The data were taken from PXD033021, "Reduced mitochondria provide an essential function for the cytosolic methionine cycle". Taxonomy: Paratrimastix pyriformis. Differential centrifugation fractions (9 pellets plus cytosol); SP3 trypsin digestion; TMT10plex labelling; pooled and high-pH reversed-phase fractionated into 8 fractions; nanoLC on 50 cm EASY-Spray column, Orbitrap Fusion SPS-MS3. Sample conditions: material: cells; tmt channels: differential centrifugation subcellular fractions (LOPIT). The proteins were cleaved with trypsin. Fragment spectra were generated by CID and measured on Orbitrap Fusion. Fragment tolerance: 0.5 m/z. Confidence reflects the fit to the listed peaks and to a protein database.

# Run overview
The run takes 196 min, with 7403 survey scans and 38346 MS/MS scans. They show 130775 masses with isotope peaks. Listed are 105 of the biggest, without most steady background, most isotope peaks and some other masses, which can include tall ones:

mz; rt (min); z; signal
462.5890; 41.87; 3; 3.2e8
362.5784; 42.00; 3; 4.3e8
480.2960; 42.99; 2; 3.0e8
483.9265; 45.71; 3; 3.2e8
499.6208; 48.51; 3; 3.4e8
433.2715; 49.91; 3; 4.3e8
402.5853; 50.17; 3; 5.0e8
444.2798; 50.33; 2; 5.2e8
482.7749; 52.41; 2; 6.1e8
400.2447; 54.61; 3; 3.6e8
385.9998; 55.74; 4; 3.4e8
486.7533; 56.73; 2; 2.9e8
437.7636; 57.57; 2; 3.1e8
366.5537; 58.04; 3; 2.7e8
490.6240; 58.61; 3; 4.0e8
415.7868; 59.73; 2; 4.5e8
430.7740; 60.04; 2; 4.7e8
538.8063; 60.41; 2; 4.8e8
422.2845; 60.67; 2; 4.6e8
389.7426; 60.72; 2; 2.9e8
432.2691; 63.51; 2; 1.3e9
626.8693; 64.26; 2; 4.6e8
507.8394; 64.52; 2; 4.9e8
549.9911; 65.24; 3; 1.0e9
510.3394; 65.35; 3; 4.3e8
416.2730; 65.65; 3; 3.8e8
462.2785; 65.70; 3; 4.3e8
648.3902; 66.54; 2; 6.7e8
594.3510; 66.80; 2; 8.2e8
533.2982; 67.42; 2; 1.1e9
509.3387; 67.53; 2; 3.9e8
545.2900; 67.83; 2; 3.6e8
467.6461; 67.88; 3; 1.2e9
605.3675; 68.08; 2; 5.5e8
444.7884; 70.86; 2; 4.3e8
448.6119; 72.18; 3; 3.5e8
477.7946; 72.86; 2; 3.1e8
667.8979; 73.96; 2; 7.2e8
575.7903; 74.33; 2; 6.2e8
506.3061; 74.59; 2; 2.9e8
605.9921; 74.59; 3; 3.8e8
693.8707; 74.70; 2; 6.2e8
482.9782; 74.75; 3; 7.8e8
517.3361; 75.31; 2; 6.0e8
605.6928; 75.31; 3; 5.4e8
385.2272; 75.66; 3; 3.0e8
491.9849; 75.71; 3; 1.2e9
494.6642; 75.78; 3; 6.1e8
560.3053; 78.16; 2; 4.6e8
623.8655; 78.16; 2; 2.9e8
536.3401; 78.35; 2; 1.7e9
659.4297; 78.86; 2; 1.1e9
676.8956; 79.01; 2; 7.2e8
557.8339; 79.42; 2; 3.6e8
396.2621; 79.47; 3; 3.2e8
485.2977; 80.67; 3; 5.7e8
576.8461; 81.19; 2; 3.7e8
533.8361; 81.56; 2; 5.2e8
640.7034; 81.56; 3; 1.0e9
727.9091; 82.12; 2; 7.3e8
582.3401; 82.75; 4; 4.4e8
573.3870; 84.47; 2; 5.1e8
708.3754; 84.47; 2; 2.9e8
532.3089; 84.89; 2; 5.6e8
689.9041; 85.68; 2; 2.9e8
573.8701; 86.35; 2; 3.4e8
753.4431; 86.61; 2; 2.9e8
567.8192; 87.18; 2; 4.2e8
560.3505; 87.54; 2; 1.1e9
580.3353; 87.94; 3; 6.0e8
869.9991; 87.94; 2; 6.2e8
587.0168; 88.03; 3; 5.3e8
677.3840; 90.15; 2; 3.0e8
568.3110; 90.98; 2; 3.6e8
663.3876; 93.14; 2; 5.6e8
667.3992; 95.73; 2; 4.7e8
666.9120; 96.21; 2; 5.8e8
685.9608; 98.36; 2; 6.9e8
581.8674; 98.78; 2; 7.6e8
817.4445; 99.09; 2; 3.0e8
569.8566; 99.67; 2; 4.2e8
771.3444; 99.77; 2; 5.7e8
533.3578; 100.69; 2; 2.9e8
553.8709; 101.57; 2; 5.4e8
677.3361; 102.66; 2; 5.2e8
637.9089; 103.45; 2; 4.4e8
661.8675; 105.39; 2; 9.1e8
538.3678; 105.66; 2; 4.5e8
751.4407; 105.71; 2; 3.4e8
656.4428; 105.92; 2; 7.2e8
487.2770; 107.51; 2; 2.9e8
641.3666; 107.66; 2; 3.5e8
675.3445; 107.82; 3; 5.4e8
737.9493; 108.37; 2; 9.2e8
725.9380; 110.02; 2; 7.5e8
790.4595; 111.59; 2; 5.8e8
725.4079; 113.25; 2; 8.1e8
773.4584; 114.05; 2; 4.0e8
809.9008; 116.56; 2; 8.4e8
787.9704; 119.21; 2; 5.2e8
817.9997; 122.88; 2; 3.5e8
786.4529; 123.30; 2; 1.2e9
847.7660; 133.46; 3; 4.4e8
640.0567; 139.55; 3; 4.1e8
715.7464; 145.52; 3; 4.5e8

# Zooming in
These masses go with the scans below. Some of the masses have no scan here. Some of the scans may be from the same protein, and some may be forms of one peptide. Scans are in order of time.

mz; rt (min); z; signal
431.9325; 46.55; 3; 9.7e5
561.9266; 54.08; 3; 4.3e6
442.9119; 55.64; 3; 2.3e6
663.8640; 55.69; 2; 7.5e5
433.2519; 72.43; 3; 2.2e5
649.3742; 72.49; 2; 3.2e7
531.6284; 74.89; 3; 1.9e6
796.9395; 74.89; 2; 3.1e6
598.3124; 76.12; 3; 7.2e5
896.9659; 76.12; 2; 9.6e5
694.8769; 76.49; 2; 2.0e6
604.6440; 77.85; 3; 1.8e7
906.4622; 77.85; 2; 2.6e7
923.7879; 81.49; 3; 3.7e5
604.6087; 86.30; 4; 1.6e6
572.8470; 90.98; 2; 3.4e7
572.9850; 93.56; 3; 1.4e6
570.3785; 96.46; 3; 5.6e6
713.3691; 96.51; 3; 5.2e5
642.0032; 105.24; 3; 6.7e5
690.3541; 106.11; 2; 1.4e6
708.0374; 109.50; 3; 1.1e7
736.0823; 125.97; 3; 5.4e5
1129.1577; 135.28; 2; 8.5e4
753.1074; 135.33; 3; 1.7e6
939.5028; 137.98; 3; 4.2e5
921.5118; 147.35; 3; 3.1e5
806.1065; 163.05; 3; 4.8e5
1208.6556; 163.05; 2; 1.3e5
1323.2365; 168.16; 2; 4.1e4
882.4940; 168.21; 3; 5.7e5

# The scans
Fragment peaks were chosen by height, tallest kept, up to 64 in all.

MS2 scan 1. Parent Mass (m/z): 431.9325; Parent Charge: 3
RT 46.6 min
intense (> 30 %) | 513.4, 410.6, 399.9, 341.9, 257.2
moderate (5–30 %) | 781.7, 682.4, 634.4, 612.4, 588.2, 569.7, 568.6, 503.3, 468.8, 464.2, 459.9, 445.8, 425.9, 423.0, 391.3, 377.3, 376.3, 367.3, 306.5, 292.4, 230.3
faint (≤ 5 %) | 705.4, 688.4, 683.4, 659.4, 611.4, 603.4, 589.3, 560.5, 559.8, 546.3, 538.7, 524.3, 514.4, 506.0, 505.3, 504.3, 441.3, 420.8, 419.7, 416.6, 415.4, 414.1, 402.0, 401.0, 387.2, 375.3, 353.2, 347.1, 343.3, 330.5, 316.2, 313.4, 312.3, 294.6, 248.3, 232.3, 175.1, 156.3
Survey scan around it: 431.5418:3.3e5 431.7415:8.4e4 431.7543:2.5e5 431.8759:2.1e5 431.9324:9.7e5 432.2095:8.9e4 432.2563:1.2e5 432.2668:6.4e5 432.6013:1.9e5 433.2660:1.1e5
Interpreted peaks: 376.3: y1, 513.4: y2, 257.2: y2 2+, 612.4: y3, 367.3: b1, 611.4: b3, 682.4: b4, 341.9: b4 2+, 391.3: b5 2+, 459.9: b6 2+, 464.2: b2 or y6 2+, 425.9: prec-H2O 3+, 377.3: y1 iso1, 514.4: y2 iso1
Suggested sequence: (tmt)-HPFAVHK(tmt) - 0.99

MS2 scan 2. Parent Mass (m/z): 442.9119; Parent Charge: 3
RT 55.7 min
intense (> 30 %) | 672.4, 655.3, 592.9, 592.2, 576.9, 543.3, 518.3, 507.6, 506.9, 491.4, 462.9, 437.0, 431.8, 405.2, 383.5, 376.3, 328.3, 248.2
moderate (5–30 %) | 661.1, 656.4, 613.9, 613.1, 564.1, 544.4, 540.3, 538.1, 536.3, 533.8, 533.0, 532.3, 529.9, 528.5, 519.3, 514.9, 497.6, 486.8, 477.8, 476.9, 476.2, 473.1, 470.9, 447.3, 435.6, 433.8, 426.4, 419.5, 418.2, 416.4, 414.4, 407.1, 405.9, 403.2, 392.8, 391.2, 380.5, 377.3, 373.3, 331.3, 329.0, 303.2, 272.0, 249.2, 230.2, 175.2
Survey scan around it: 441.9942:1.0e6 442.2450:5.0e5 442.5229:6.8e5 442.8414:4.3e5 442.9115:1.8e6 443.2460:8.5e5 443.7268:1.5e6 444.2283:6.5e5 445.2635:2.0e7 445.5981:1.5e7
Interpreted peaks: 175.2: y1, 403.2: y3, 518.3: y4, 655.3: y5, 328.3: y5 2+, 392.8: y6 2+, 543.3: b3, 672.4: b4, 405.2: b5 2+, 462.9: b6 2+, 576.9: b8 2+, 303.2: a1, 437.0: prec-H2O 3+, 544.4: b3 iso1, 656.4: y5 iso1
Suggested sequence: (tmt)-TIVEHDLDR - 0.99

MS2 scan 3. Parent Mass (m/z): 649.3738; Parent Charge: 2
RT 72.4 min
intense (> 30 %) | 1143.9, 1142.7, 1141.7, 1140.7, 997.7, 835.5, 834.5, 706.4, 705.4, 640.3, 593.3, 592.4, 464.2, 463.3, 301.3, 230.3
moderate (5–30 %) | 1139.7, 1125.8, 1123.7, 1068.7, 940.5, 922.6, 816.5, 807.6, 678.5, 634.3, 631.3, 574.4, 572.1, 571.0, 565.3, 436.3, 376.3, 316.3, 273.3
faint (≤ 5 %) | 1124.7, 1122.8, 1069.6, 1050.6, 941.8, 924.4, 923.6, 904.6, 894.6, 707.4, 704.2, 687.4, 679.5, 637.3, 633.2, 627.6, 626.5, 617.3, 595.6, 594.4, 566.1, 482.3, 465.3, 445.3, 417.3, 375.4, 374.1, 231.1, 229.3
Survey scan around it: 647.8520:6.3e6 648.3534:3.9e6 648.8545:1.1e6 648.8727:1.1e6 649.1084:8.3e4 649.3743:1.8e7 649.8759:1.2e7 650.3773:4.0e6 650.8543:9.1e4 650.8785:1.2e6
Interpreted peaks: 376.3: y1, 463.3: y2, 592.4: y3, 705.4: y4, 834.5: y5, 997.7: y6, 301.3: b1, 593.3: b3, 835.5: b5, 922.6: b6, 445.3: y2-H2O, 574.4: y3-H2O, 816.5: y5-H2O, 904.6: b6-H2O, 273.3: a1, 436.3: a2, 565.3: a3, 678.5: a4, 640.3: prec-H2O 2+, 594.4: b3 iso1, 923.6: b6 iso1
Suggested sequence: (tmt)-AYELESK(tmt) - 0.99

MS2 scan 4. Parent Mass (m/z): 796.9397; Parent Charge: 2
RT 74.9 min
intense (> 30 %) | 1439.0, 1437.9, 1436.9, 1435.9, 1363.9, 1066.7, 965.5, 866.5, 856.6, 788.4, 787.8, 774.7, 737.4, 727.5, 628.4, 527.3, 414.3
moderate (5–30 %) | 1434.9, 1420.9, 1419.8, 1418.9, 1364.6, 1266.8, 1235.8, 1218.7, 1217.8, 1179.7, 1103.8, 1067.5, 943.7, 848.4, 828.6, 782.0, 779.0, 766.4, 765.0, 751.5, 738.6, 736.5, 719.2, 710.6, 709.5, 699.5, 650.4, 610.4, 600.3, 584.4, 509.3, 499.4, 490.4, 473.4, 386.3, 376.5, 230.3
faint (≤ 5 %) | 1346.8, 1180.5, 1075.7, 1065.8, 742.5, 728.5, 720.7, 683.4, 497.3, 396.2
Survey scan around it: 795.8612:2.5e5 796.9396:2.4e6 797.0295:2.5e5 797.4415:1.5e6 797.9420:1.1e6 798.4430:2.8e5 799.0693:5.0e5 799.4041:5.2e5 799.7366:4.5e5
Interpreted peaks: 376.5: y1, 490.4: y2, 650.4: y3, 737.4: y4, 866.5: y5, 965.5: y6, 1066.7: y7, 1179.7: y8, 1266.8: y9, 414.3: b2, 527.3: b3, 628.4: b4, 727.5: b5, 856.6: b6, 943.7: b7, 1103.8: b8, 473.4: y2-NH3, 848.4: y5-H2O, 396.2: b2-H2O, 509.3: b3-H2O, 610.4: b4-H2O, 709.5: b5-H2O, 386.3: a2, 499.4: a3, 600.3: a4, 699.5: a5, 828.6: a6, 787.8: prec-H2O 2+, 710.6: b5-H2O iso1, 728.5: b5 iso1, 738.6: y4 iso1, 1067.5: y7 iso1, 1180.5: y8 iso1
Suggested sequence: (tmt)-PSLTVESC(cam)NK(tmt) - 0.99

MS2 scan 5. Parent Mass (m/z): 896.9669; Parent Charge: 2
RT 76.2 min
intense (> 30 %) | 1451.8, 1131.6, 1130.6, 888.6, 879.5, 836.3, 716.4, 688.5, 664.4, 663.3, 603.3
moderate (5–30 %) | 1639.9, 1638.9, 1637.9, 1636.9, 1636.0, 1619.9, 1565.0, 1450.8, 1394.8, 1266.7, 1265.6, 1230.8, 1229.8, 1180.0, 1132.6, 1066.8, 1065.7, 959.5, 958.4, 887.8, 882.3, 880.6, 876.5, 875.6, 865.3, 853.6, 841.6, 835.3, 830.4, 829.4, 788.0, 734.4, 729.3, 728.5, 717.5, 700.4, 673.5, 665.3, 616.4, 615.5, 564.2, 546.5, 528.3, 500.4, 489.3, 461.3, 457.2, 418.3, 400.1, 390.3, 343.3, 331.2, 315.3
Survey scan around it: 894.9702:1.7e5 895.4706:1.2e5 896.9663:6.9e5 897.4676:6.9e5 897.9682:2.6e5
Interpreted peaks: 390.3: y3, 564.2: y5, 663.3: y6, 835.3: y8, 418.3: y8 2+, 1265.6: y12, 1450.8: y15, 343.3: b1, 457.2: b3, 528.3: b4, 615.5: b5, 728.5: b6, 829.4: b7, 1130.6: b10, 1229.8: b11, 688.5: y14-H2O 2+, 315.3: a1, 500.4: a4, 700.4: a6, 887.8: prec-H2O 2+, 616.4: b5 iso1, 664.4: y6 iso1, 1230.8: b11 iso1
Suggested sequence: (tmt)-LGGASITEGDVSSSQR - 0.99

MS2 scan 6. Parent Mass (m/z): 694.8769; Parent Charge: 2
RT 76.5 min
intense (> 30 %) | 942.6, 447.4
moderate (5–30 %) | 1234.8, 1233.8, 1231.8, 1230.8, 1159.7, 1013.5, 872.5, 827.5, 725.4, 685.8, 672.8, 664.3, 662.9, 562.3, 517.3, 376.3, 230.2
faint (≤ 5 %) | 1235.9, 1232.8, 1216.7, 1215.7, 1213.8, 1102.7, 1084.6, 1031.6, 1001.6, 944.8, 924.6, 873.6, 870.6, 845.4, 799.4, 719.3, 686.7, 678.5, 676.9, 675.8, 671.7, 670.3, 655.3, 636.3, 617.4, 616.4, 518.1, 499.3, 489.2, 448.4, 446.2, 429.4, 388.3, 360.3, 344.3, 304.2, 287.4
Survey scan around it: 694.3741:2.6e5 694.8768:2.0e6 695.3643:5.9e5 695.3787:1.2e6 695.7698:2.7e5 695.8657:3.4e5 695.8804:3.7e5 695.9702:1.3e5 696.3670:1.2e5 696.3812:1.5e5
Interpreted peaks: 376.3: y1, 447.4: y2, 562.3: y3, 725.4: y4, 872.5: y5, 1001.6: y6, 1102.7: y7, 287.4: b1, 388.3: b2, 517.3: b3, 664.3: b4, 827.5: b5, 942.6: b6, 1013.5: b7, 499.3: b3-H2O, 360.3: a2, 489.2: a3, 636.3: a4, 799.4: a5, 685.8: prec-H2O 2+, 448.4: y2 iso1, 518.1: b3 iso1, 873.6: y5 iso1
Suggested sequence: (tmt)-GTEFYDAK(tmt) - 0.99

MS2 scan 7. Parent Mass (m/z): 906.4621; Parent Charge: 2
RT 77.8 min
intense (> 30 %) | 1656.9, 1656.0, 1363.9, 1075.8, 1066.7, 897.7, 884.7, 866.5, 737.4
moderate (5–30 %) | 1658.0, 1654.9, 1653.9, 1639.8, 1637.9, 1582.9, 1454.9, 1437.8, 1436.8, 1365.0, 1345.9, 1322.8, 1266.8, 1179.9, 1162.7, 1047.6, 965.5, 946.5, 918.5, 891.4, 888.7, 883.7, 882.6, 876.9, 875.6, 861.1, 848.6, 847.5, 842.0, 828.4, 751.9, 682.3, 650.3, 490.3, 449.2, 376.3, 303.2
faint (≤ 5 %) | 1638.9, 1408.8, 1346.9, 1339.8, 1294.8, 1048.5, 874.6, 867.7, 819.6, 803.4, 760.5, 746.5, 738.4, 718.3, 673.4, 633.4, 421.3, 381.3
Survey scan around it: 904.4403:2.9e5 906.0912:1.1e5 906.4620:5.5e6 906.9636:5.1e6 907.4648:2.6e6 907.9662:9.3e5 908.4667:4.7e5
Compared with scan 4, this peptide measures about 219.04 Da heavier. Shared peaks include that scan's y2, y3, y4, y5, y6, y7, y8 and y9. Moved by the same mass: that scan's b3 to 746.5 (b6 here), b4 to 847.5 (b7 here), b5 to 946.5 (b8 here), b6 to 1075.8 (b9 here), b8 to 1322.8 (b11 here).
Interpreted peaks: 376.3: y1, 490.3: y2, 650.3: y3, 737.4: y4, 866.5: y5, 965.5: y6, 1066.7: y7, 1179.9: y8, 1266.8: y9, 1363.9: y10, 682.3: y10 2+, 760.5: y11 2+, 842.0: y12 2+, 449.2: b3, 746.5: b6, 847.5: b7, 946.5: b8, 1075.8: b9, 1322.8: b11, 1436.8: b12, 848.6: y5-H2O, 1345.9: y10-H2O, 673.4: y10-H2O 2+, 421.3: a3, 819.6: a7, 918.5: a8, 1047.6: a9, 1294.8: a11, 1408.8: a12, 897.7: prec-H2O 2+, 738.4: y4 iso1, 867.7: y5 iso1, 1365.0: y10 iso1, 1437.8: b12 iso1
Suggested sequence: (ac)-SYRPSLTVESC(cam)NK(tmt) - 0.99

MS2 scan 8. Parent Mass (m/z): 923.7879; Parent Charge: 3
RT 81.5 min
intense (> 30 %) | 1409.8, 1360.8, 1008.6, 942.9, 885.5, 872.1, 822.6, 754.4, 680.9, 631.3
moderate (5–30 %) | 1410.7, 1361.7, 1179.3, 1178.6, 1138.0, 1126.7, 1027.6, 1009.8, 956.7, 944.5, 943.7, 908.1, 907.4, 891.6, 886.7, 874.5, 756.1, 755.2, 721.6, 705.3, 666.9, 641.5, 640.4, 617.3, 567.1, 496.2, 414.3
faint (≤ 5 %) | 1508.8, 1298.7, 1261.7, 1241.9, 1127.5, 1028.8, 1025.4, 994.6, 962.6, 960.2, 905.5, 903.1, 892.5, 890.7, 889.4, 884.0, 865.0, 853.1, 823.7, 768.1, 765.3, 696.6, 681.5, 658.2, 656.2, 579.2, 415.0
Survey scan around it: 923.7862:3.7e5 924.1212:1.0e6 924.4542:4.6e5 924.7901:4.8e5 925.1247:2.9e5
Interpreted peaks: 414.3: y4, 754.4: y7, 885.5: y8, 956.7: y9, 1027.6: y10, 1126.7: y11, 1241.9: y12, 1409.8: y14, 705.3: y14 2+, 1508.8: y15, 884.0: y17 2+, 1025.4: y21 2+, 496.2: b2, 721.6: b4, 889.4: b6, 567.1: b9 2+, 1261.7: b10, 631.3: b10 2+, 1360.8: b11, 680.9: b11 2+, 765.3: b13 2+, 822.6: b14 2+, 872.1: b15 2+, 907.4: b16 2+, 942.9: b17 2+, 1008.6: b18 2+, 1178.6: b21 2+, 640.4: y6-NH3, 1028.8: y10 iso1, 1127.5: y11 iso1, 1361.7: b11 iso1, 1410.7: y14 iso1
Suggested sequence: (tmt)-EHPQPAGGEEVPADVAAMPQDPAAR - 0.99

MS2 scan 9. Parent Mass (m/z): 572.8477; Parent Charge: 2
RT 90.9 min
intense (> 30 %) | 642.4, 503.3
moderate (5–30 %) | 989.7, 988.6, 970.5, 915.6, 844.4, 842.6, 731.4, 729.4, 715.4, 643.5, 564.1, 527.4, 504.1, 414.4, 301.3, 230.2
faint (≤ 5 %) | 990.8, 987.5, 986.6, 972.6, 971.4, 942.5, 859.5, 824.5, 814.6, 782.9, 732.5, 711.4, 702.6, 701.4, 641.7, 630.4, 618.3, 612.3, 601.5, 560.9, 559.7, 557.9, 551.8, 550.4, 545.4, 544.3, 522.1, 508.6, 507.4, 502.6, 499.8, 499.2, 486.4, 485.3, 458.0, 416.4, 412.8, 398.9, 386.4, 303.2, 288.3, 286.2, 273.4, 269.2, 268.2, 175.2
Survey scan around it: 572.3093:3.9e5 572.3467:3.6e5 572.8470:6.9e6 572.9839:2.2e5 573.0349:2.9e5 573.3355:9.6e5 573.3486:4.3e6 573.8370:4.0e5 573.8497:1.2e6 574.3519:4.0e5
Interpreted peaks: 175.2: y1, 303.2: y2, 503.3: y4, 618.3: y5, 731.4: y6, 844.4: y7, 301.3: b1, 414.4: b2, 527.4: b3, 642.4: b4, 729.4: b5, 842.6: b6, 970.5: b7, 286.2: y2-NH3, 485.3: y4-H2O, 711.4: b5-H2O, 824.5: b6-H2O, 273.4: a1, 386.4: a2, 701.4: a5, 564.1: prec-H2O 2+, 504.1: y4 iso1, 643.5: b4 iso1, 732.5: y6 iso1, 971.4: b7 iso1
Suggested sequence: (tmt)-AILDSLQR - 0.99

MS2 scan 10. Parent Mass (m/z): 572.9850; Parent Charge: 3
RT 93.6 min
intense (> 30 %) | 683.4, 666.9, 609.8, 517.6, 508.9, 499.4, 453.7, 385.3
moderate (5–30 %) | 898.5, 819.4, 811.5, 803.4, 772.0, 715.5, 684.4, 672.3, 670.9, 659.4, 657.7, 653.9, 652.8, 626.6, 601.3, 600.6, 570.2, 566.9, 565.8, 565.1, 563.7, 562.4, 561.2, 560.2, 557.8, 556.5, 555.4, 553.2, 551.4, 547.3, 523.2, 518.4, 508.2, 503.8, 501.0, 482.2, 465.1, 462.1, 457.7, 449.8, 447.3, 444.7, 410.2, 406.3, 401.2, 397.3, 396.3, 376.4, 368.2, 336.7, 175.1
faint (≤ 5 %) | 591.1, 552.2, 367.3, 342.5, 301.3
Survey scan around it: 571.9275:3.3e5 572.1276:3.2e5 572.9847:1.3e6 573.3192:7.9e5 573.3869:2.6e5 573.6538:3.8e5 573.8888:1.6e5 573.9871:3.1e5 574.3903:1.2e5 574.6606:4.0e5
Interpreted peaks: 175.1: y1, 385.3: y3, 499.4: y4, 683.4: y6, 811.5: y7, 406.3: y7 2+, 898.5: y8, 449.8: y8 2+, 523.2: y9 2+, 601.3: b3, 301.3: b3 2+, 672.3: b4, 336.7: b4 2+, 819.4: b5, 410.2: b5 2+, 453.7: b6 2+, 517.6: b7 2+, 609.8: b9 2+, 666.9: b10 2+, 715.5: b11 2+, 772.0: b12 2+, 368.2: y3-NH3, 508.9: b7-H2O 2+, 684.4: y6 iso1
Suggested sequence: (tmt)-HSFAFSQLANPIR - 0.99

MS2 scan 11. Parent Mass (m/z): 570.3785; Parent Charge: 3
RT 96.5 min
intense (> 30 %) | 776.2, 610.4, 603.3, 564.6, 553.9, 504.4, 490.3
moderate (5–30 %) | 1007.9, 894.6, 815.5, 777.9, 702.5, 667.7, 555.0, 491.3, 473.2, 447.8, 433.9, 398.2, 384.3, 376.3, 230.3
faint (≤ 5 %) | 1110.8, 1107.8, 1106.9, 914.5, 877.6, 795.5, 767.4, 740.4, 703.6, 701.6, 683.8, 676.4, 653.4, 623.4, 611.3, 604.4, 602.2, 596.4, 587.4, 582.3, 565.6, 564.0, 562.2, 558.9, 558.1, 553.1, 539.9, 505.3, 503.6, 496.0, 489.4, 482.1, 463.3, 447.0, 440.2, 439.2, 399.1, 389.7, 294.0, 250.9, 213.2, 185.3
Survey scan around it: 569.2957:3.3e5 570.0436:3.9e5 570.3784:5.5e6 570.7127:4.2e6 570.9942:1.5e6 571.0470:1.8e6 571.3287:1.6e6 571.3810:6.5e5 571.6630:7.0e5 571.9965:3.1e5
Interpreted peaks: 376.3: y1, 490.3: y2, 603.3: y3, 702.5: y4, 815.5: y5, 1110.8: y8, 795.5: b5, 894.6: b6, 447.8: b6 2+, 504.4: b7 2+, 553.9: b8 2+, 610.4: b9 2+, 667.7: b10 2+, 582.3: b3-NH3, 564.6: prec-H2O 3+, 491.3: y2 iso1, 604.4: y3 iso1, 703.6: y4 iso1
Suggested sequence: (tmt)-NRVPVVLVLNK(tmt) - 0.99

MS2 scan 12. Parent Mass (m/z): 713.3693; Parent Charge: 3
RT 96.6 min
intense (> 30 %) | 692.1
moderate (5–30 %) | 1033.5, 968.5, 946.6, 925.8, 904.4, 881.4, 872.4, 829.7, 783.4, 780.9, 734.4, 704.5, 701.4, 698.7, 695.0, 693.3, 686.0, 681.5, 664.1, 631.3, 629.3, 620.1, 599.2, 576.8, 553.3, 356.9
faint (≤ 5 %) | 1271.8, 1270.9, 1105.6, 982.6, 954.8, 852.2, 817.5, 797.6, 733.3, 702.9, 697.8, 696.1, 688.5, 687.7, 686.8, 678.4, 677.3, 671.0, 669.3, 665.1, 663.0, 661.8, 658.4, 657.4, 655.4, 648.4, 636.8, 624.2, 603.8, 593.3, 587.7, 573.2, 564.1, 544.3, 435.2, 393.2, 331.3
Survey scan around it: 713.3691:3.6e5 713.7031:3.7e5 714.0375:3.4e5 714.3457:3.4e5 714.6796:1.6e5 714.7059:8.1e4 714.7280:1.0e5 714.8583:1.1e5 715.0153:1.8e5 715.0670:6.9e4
Interpreted peaks: 734.4: y6, 968.5: y8, 1105.6: y9, 553.3: y9 2+, 678.4: y11 2+, 904.4: y17 2+, 331.3: b1, 655.4: b5, 783.4: b7, 946.6: b8, 1033.5: b9, 629.3: b11 2+, 702.9: b12 2+, 982.6: b17 2+
Suggested sequence: (tmt)-TPGGLGAYSHSM(ox)GLEFIR - 0.99

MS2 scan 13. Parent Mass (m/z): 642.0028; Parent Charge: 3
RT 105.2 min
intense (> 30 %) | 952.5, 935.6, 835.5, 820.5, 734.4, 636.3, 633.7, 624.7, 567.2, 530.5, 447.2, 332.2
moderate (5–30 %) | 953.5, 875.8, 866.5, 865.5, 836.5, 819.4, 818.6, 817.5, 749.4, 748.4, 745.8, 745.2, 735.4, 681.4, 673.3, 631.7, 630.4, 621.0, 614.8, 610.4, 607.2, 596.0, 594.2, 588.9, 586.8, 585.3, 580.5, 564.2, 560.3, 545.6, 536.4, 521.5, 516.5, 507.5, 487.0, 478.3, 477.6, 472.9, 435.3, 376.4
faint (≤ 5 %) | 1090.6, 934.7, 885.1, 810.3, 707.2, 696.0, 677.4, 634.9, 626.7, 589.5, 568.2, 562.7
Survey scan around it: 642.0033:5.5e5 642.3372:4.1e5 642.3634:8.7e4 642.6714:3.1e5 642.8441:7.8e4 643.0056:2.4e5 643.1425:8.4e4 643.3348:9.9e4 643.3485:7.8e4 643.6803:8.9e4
Compared with scan 12, the neutral mass is about 214.10 Da lighter. Recurring here: scan 12's y6. Shifted by that mass, divided by the ion's charge: that scan's b12 2+ to 596.0 (b10 2+ here), b17 2+ to 875.8 (b15 2+ here).
Interpreted peaks: 435.3: y3, 564.2: y4, 677.4: y5, 734.4: y6, 865.5: y7, 952.5: y8, 545.6: y9 2+, 588.9: y10 2+, 447.2: y11 3+, 585.3: b5, 748.4: b6, 835.5: b7, 487.0: b8 2+, 530.5: b9 2+, 596.0: b10 2+, 624.7: b11 2+, 745.8: b13 2+, 875.8: b15 2+, 536.4: y9-H2O 2+, 817.5: b7-H2O, 521.5: b9-H2O 2+, 586.8: b10-H2O 2+, 636.3: prec-H2O 3+, 735.4: y6 iso1, 749.4: b6 iso1, 836.5: b7 iso1, 953.5: y8 iso1
Suggested sequence: (tmt)-GGLGAYSHSMGLEFIR - 0.99

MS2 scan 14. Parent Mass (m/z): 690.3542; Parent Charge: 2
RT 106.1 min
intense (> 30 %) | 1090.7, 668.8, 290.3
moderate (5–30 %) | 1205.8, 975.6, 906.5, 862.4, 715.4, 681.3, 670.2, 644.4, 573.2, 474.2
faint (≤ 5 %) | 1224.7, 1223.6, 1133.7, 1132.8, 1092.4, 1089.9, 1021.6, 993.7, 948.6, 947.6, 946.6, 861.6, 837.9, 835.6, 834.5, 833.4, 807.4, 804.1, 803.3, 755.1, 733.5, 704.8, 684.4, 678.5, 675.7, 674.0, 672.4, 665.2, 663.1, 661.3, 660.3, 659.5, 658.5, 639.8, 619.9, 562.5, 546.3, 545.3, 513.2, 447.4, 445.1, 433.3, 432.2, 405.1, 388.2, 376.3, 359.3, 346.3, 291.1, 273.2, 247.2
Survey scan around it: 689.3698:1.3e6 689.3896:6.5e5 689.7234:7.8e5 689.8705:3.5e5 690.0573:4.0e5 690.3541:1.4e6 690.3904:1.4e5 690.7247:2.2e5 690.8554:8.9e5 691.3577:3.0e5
Interpreted peaks: 290.3: y2, 405.1: y3, 807.4: y7, 906.5: y8, 1021.6: y9, 359.3: b1, 474.2: b2, 573.2: b3, 644.4: b4, 715.4: b5, 862.4: b6, 975.6: b7, 1090.7: b8, 1205.8: b9, 273.2: y2-NH3, 545.3: a3, 681.3: prec-H2O 2+
Suggested sequence: (tmt)-EDVAAFLN(deam)DR - 0.98

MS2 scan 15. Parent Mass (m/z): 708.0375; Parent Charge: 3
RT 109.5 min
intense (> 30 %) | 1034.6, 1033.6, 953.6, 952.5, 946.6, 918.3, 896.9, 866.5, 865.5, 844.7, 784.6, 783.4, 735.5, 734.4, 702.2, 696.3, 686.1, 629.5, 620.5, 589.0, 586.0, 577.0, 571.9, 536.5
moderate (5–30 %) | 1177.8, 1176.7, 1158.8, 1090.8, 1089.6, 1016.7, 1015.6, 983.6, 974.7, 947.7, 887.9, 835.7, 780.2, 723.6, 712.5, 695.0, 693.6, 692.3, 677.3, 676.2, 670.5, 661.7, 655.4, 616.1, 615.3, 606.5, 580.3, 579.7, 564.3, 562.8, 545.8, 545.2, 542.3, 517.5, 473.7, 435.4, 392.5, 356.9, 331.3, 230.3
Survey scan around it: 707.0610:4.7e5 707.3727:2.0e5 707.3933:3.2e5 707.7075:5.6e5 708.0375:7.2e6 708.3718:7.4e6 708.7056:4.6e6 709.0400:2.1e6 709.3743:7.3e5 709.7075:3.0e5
Relative to scan 12, the neutral mass is about 16.00 Da lighter. The peaks in common include scan 12's b1, b5, b7, b8, b9, b11 2+ and y6. Moved by the same mass, divided by the ion's charge: that scan's b12 2+ to 695.0, b17 2+ to 974.7, y8 to 952.5, y9 to 1089.6, y9 2+ to 545.2.
Interpreted peaks: 435.4: y3, 564.3: y4, 677.3: y5, 734.4: y6, 865.5: y7, 952.5: y8, 1089.6: y9, 545.2: y9 2+, 1176.7: y10, 589.0: y10 2+, 670.5: y11 2+, 896.9: y17 2+, 331.3: b1, 542.3: b4, 655.4: b5, 712.5: b6, 356.9: b6 2+, 783.4: b7, 946.6: b8, 473.7: b8 2+, 1033.6: b9, 517.5: b9 2+, 586.0: b10 2+, 629.5: b11 2+, 695.0: b12 2+, 723.6: b13 2+, 780.2: b14 2+, 844.7: b15 2+, 918.3: b16 2+, 974.7: b17 2+, 1015.6: b9-H2O, 577.0: b10-H2O 2+, 620.5: b11-H2O 2+, 702.2: prec-H2O 3+, 735.5: y6 iso1, 784.6: b7 iso1, 866.5: y7 iso1, 947.7: b8 iso1, 1016.7: b9-H2O iso1, 1177.8: y10 iso1
Suggested sequence: (tmt)-TPGGLGAYSHSMGLEFIR - 0.99

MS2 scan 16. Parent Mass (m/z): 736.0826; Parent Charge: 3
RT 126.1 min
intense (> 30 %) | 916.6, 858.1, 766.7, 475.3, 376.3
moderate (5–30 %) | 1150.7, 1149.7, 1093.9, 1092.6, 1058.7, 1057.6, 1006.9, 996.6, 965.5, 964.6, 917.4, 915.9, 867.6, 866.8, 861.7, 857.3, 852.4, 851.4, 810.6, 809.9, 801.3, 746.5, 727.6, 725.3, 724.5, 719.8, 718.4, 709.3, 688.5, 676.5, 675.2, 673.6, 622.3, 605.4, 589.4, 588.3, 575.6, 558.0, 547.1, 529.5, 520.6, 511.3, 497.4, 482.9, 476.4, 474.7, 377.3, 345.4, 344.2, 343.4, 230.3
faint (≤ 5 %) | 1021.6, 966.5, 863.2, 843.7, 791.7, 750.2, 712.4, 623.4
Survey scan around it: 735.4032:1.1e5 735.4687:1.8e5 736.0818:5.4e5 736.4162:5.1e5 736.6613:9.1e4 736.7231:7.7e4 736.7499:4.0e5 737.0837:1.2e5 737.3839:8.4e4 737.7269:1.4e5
Interpreted peaks: 376.3: y1, 588.3: y3, 746.5: y5, 861.7: y6, 1057.6: y8, 529.5: y8 2+, 558.0: y9 2+, 622.3: y11 2+, 688.5: b4, 851.4: b5, 964.6: b6, 1021.6: b7, 1092.6: b8, 547.1: b8 2+, 1149.7: b9, 575.6: b9 2+, 673.6: b11 2+, 766.7: b13 2+, 809.9: b14 2+, 866.8: b15 2+, 915.9: b16 2+, 475.3: y2 or a2, 377.3: y1 iso1, 589.4: y3 iso1, 965.5: b6 iso1, 1058.7: y8 iso1, 1150.7: b9 iso1
Suggested sequence: (tmt)-C(cam)LGQYIGAGPVDASLVK(tmt) - 0.99

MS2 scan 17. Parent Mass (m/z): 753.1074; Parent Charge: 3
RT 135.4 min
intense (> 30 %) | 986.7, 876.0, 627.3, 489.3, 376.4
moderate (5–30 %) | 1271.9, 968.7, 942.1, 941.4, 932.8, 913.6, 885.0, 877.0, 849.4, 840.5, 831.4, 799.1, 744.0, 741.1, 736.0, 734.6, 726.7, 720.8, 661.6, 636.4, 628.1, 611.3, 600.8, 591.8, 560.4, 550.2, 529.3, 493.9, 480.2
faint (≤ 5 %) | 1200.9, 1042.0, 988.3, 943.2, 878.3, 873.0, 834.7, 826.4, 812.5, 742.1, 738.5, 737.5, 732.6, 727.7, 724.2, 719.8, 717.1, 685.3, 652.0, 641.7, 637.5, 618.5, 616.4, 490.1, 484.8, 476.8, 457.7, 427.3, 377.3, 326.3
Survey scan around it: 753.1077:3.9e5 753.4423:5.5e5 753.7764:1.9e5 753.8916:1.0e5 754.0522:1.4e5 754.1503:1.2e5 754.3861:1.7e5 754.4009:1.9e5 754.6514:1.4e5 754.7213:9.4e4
Interpreted peaks: 376.4: y1, 489.3: y2, 560.4: y3, 661.6: y4, 986.7: y7, 493.9: y7 2+, 529.3: y8 2+, 812.5: b5, 913.6: b6, 600.8: b9 2+, 1271.9: b10, 636.4: b10 2+, 799.1: b13 2+, 849.4: b14 2+, 968.7: y7-H2O, 591.8: b9-H2O 2+, 627.3: b10-H2O 2+, 840.5: b14-H2O 2+, 876.0: b15-H2O 2+, 885.0: b15 2+ or y15-H2O 2+, 377.3: y1 iso1
Suggested sequence: (tmt)-QLVELTGETAPDLTALK(tmt) - 0.99

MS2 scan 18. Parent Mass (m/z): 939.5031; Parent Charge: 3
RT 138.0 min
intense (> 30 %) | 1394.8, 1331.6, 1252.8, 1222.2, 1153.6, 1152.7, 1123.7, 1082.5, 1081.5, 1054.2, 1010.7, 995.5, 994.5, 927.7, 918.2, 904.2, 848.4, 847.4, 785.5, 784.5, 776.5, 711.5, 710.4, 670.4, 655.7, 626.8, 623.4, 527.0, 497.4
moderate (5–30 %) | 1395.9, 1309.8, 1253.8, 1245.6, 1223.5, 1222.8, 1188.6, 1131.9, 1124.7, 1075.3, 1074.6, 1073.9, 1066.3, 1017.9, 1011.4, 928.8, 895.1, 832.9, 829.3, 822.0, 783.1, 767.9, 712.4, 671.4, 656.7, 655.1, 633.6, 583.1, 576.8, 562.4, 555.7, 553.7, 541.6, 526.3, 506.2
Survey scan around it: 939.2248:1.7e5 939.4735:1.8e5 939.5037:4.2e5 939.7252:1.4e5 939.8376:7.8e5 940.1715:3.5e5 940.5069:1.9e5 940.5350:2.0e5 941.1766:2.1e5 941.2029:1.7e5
Interpreted peaks: 623.4: y3, 710.4: y4, 847.4: y5, 994.5: y6, 1081.5: y7, 541.6: y7 2+, 1152.7: y8, 576.8: y8 2+, 633.6: y9 2+, 1394.8: y10, 783.1: y12 2+, 904.2: y14 2+, 1131.9: y18 2+, 1188.6: y19 2+, 670.4: b4, 784.5: b5, 1010.7: b7, 1123.7: b8, 1252.8: b9, 1309.8: b10, 655.7: b10 2+, 776.5: b12 2+, 832.9: b13 2+, 1054.2: b17 2+, 895.1: y14-H2O 2+, 671.4: b4 iso1, 785.5: b5 iso1, 848.4: y5 iso1, 995.5: y6 iso1, 1082.5: y7 iso1, 1124.7: b8 iso1, 1153.6: y8 iso1, 1253.8: b9 iso1, 1395.9: y10 iso1
Suggested sequence: (tmt)-VLLDNPELEGLELASFHSC(cam)SK(tmt) - 0.99

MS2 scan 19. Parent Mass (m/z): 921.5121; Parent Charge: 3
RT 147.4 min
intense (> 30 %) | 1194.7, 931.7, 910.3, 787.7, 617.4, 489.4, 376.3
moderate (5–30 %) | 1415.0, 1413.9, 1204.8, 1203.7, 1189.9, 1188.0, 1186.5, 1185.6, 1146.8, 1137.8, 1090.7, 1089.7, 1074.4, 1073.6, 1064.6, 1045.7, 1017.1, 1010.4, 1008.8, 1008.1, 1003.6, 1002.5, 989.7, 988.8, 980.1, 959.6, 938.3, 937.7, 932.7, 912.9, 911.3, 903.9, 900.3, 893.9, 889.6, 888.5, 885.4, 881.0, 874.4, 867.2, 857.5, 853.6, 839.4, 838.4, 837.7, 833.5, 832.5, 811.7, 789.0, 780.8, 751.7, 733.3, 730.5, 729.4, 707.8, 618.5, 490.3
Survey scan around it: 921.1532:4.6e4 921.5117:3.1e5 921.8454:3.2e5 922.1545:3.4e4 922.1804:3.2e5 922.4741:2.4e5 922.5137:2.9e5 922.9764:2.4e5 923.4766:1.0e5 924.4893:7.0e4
Interpreted peaks: 376.3: y1, 489.4: y2, 617.4: y3, 730.5: y4, 888.5: y6, 959.6: y7, 1189.9: y9, 780.8: y12 2+, 837.7: y14 2+, 881.0: y15 2+, 832.5: b5, 931.7: b6, 1002.5: b7, 1089.7: b8, 1146.8: b9, 1203.7: b10, 1413.9: b12, 838.4: b14 2+, 988.8: b17 2+, 1017.1: b18 2+, 1073.6: b19 2+, 1137.8: b20 2+, 1008.1: b18-H2O 2+, 1064.6: b19-H2O 2+, 787.7: b13 2+ or y5, 618.5: y3 iso1, 932.7: b6 iso1, 1003.6: b7 iso1, 1090.7: b8 iso1, 1204.8: b10 iso1, 1415.0: b12 iso1
Suggested sequence: (tmt)-LFNEVVASGGPLC(cam)TEATGLQLK(tmt) - 0.99

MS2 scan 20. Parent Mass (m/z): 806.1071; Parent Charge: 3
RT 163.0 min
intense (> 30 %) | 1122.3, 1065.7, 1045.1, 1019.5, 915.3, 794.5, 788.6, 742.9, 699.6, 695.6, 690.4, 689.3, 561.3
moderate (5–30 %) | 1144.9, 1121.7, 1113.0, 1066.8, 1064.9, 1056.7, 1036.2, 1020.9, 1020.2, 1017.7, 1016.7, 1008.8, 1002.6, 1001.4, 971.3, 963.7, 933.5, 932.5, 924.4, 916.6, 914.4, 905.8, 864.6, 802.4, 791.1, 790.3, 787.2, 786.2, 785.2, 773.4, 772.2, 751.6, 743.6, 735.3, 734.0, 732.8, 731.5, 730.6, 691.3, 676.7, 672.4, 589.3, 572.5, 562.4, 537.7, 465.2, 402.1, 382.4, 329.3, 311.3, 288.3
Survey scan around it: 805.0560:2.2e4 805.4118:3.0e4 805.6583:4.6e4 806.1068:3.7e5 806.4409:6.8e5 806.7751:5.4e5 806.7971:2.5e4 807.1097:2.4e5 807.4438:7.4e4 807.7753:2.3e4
Interpreted peaks: 288.3: y2, 561.3: y4, 689.3: y5, 802.4: y6, 1016.7: y8, 699.6: y12 2+, 742.9: y13 2+, 971.3: y18 2+, 329.3: b3, 589.3: b5, 932.5: b9, 1019.5: b10, 751.6: b15 2+, 1008.8: b19 2+, 1121.7: b21 2+, 1002.6: b10-NH3, 672.4: b6-H2O or y5-NH3, 914.4: y17 2+ or b9-H2O, 562.4: y4 iso1, 933.5: b9 iso1
Suggested sequence: NTIFLTNGASPGVQTILQC(cam)LIR - 0.99

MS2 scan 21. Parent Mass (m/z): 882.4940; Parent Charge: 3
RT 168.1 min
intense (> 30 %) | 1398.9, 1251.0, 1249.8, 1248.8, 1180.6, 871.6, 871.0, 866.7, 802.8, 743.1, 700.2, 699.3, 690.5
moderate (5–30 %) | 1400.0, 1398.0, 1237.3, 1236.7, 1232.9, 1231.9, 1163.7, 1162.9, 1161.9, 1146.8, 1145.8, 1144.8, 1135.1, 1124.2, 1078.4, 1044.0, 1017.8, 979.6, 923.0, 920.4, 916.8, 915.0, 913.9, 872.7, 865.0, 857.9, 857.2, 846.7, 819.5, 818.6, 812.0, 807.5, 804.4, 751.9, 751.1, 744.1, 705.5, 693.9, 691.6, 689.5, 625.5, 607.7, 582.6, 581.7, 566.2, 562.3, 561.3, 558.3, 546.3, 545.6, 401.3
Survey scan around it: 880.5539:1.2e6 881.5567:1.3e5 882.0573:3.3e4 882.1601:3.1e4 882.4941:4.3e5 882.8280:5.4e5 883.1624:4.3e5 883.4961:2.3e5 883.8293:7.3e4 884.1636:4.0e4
Compared with scan 20, the neutral mass is about 229.16 Da heavier. Shared peaks include that scan's y4, y5, y6, y12 2+ and y13 2+. Shifted by that mass: scan 20's b3 to 558.3, b5 to 818.6, b9 to 1161.9, b10 to 1248.8.
Interpreted peaks: 401.3: y3, 561.3: y4, 689.5: y5, 802.8: y6, 1144.8: y9, 1398.0: y12, 699.3: y12 2+, 743.1: y13 2+, 915.0: y17 2+, 558.3: b3, 705.5: b4, 818.6: b5, 1161.9: b9, 1248.8: b10, 751.9: b13 2+, 923.0: b16 2+, 1231.9: b10-NH3, 857.2: b15-H2O 2+, 562.3: y4 iso1, 1162.9: b9 iso1
Suggested sequence: (tmt)-NTIFLTNGASPGVQTILQC(cam)LIR - 0.90

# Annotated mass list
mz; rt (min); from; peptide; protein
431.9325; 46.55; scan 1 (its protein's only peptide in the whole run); (tmt)-HPFAVHK(tmt); Ubiquitinyl hydrolase 1 (A0ABQ8U5S1) (rests on one peptide)
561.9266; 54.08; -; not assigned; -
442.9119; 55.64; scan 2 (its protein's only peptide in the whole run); (tmt)-TIVEHDLDR; Calcineurin subunit B (A0ABQ8UJF0) (rests on one peptide)
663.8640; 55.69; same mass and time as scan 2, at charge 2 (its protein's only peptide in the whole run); (tmt)-TIVEHDLDR; Calcineurin subunit B (A0ABQ8UJF0) (rests on one peptide)
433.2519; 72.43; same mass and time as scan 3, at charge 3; (tmt)-AYELESK(tmt); Alanine transaminase (A0ABQ8UMD4)
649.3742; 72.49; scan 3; (tmt)-AYELESK(tmt); Alanine transaminase (A0ABQ8UMD4)
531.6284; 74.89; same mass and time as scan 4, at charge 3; (tmt)-PSLTVESC(cam)NK(tmt); Alanine transaminase (A0ABQ8UMD4)
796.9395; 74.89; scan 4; (tmt)-PSLTVESC(cam)NK(tmt); Alanine transaminase (A0ABQ8UMD4)
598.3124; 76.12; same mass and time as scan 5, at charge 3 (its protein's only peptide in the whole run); (tmt)-LGGASITEGDVSSSQR; non-specific serine/threonine protein kinase (A0ABQ8UL25) (rests on one peptide)
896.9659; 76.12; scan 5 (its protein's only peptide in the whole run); (tmt)-LGGASITEGDVSSSQR; non-specific serine/threonine protein kinase (A0ABQ8UL25) (rests on one peptide)
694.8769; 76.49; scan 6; (tmt)-GTEFYDAK(tmt); DExH-box ATP-dependent RNA helicase DExH14 (A0ABQ8UVX9)
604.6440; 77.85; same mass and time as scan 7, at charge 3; (ac)-SYRPSLTVESC(cam)NK(tmt); Alanine transaminase (A0ABQ8UMD4)
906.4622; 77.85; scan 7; (ac)-SYRPSLTVESC(cam)NK(tmt); Alanine transaminase (A0ABQ8UMD4)
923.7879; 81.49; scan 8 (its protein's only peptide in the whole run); (tmt)-EHPQPAGGEEVPADVAAMPQDPAAR; Tumor susceptibility protein (A0ABQ8USY9) (rests on one peptide)
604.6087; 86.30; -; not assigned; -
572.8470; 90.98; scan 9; (tmt)-AILDSLQR; Alanine transaminase (A0ABQ8UMD4)
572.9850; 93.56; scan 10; (tmt)-HSFAFSQLANPIR; Signal recognition particle receptor subunit beta (A0ABQ8USW6)
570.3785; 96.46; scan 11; (tmt)-NRVPVVLVLNK(tmt); Signal recognition particle receptor subunit beta (A0ABQ8USW6)
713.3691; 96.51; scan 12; (tmt)-TPGGLGAYSHSM(ox)GLEFIR; Alanine transaminase (A0ABQ8UMD4)
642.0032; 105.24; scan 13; (tmt)-GGLGAYSHSMGLEFIR; Alanine transaminase (A0ABQ8UMD4)
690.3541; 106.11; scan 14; (tmt)-EDVAAFLN(deam)DR; Alanine transaminase (A0ABQ8UMD4)
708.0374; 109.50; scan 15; (tmt)-TPGGLGAYSHSMGLEFIR; Alanine transaminase (A0ABQ8UMD4)
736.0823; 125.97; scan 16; (tmt)-C(cam)LGQYIGAGPVDASLVK(tmt); DExH-box ATP-dependent RNA helicase DExH14 (A0ABQ8UVX9)
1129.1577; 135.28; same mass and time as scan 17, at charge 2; (tmt)-QLVELTGETAPDLTALK(tmt); DExH-box ATP-dependent RNA helicase DExH14 (A0ABQ8UVX9)
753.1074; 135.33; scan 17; (tmt)-QLVELTGETAPDLTALK(tmt); DExH-box ATP-dependent RNA helicase DExH14 (A0ABQ8UVX9)
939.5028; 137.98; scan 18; (tmt)-VLLDNPELEGLELASFHSC(cam)SK(tmt); Alanine transaminase (A0ABQ8UMD4)
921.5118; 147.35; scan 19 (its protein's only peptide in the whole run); (tmt)-LFNEVVASGGPLC(cam)TEATGLQLK(tmt); Dilute domain-containing protein (A0ABQ8UQE2) (rests on one peptide)
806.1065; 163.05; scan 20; NTIFLTNGASPGVQTILQC(cam)LIR; Alanine transaminase (A0ABQ8UMD4)
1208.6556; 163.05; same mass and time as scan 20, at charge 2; NTIFLTNGASPGVQTILQC(cam)LIR; Alanine transaminase (A0ABQ8UMD4)
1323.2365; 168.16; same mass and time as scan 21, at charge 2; (tmt)-NTIFLTNGASPGVQTILQC(cam)LIR; Alanine transaminase (A0ABQ8UMD4)
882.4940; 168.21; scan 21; (tmt)-NTIFLTNGASPGVQTILQC(cam)LIR; Alanine transaminase (A0ABQ8UMD4)

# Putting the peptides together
- Scans 3, 4, 7, 9, 12, 13, 14, 15, 18, 20 and 21: 9 peptides of Alanine transaminase (PAPYR_3344, A0ABQ8UMD4). These scans cover residues 2-14, 31-37, 105-132, 140-161, 278-298 and 364-371 of its 479 residues.
- Scans 6, 16 and 17: 3 peptides of DExH-box ATP-dependent RNA helicase DExH14 (PAPYR_865, A0ABQ8UVX9). These scans cover residues 530-546, 1391-1407 and 1652-1659 of its 2067 residues.
- Scans 10 and 11: 2 peptides of Signal recognition particle receptor subunit beta (PAPYR_1395, A0ABQ8USW6). These scans cover residues 139-149 and 226-238 of its 262 residues.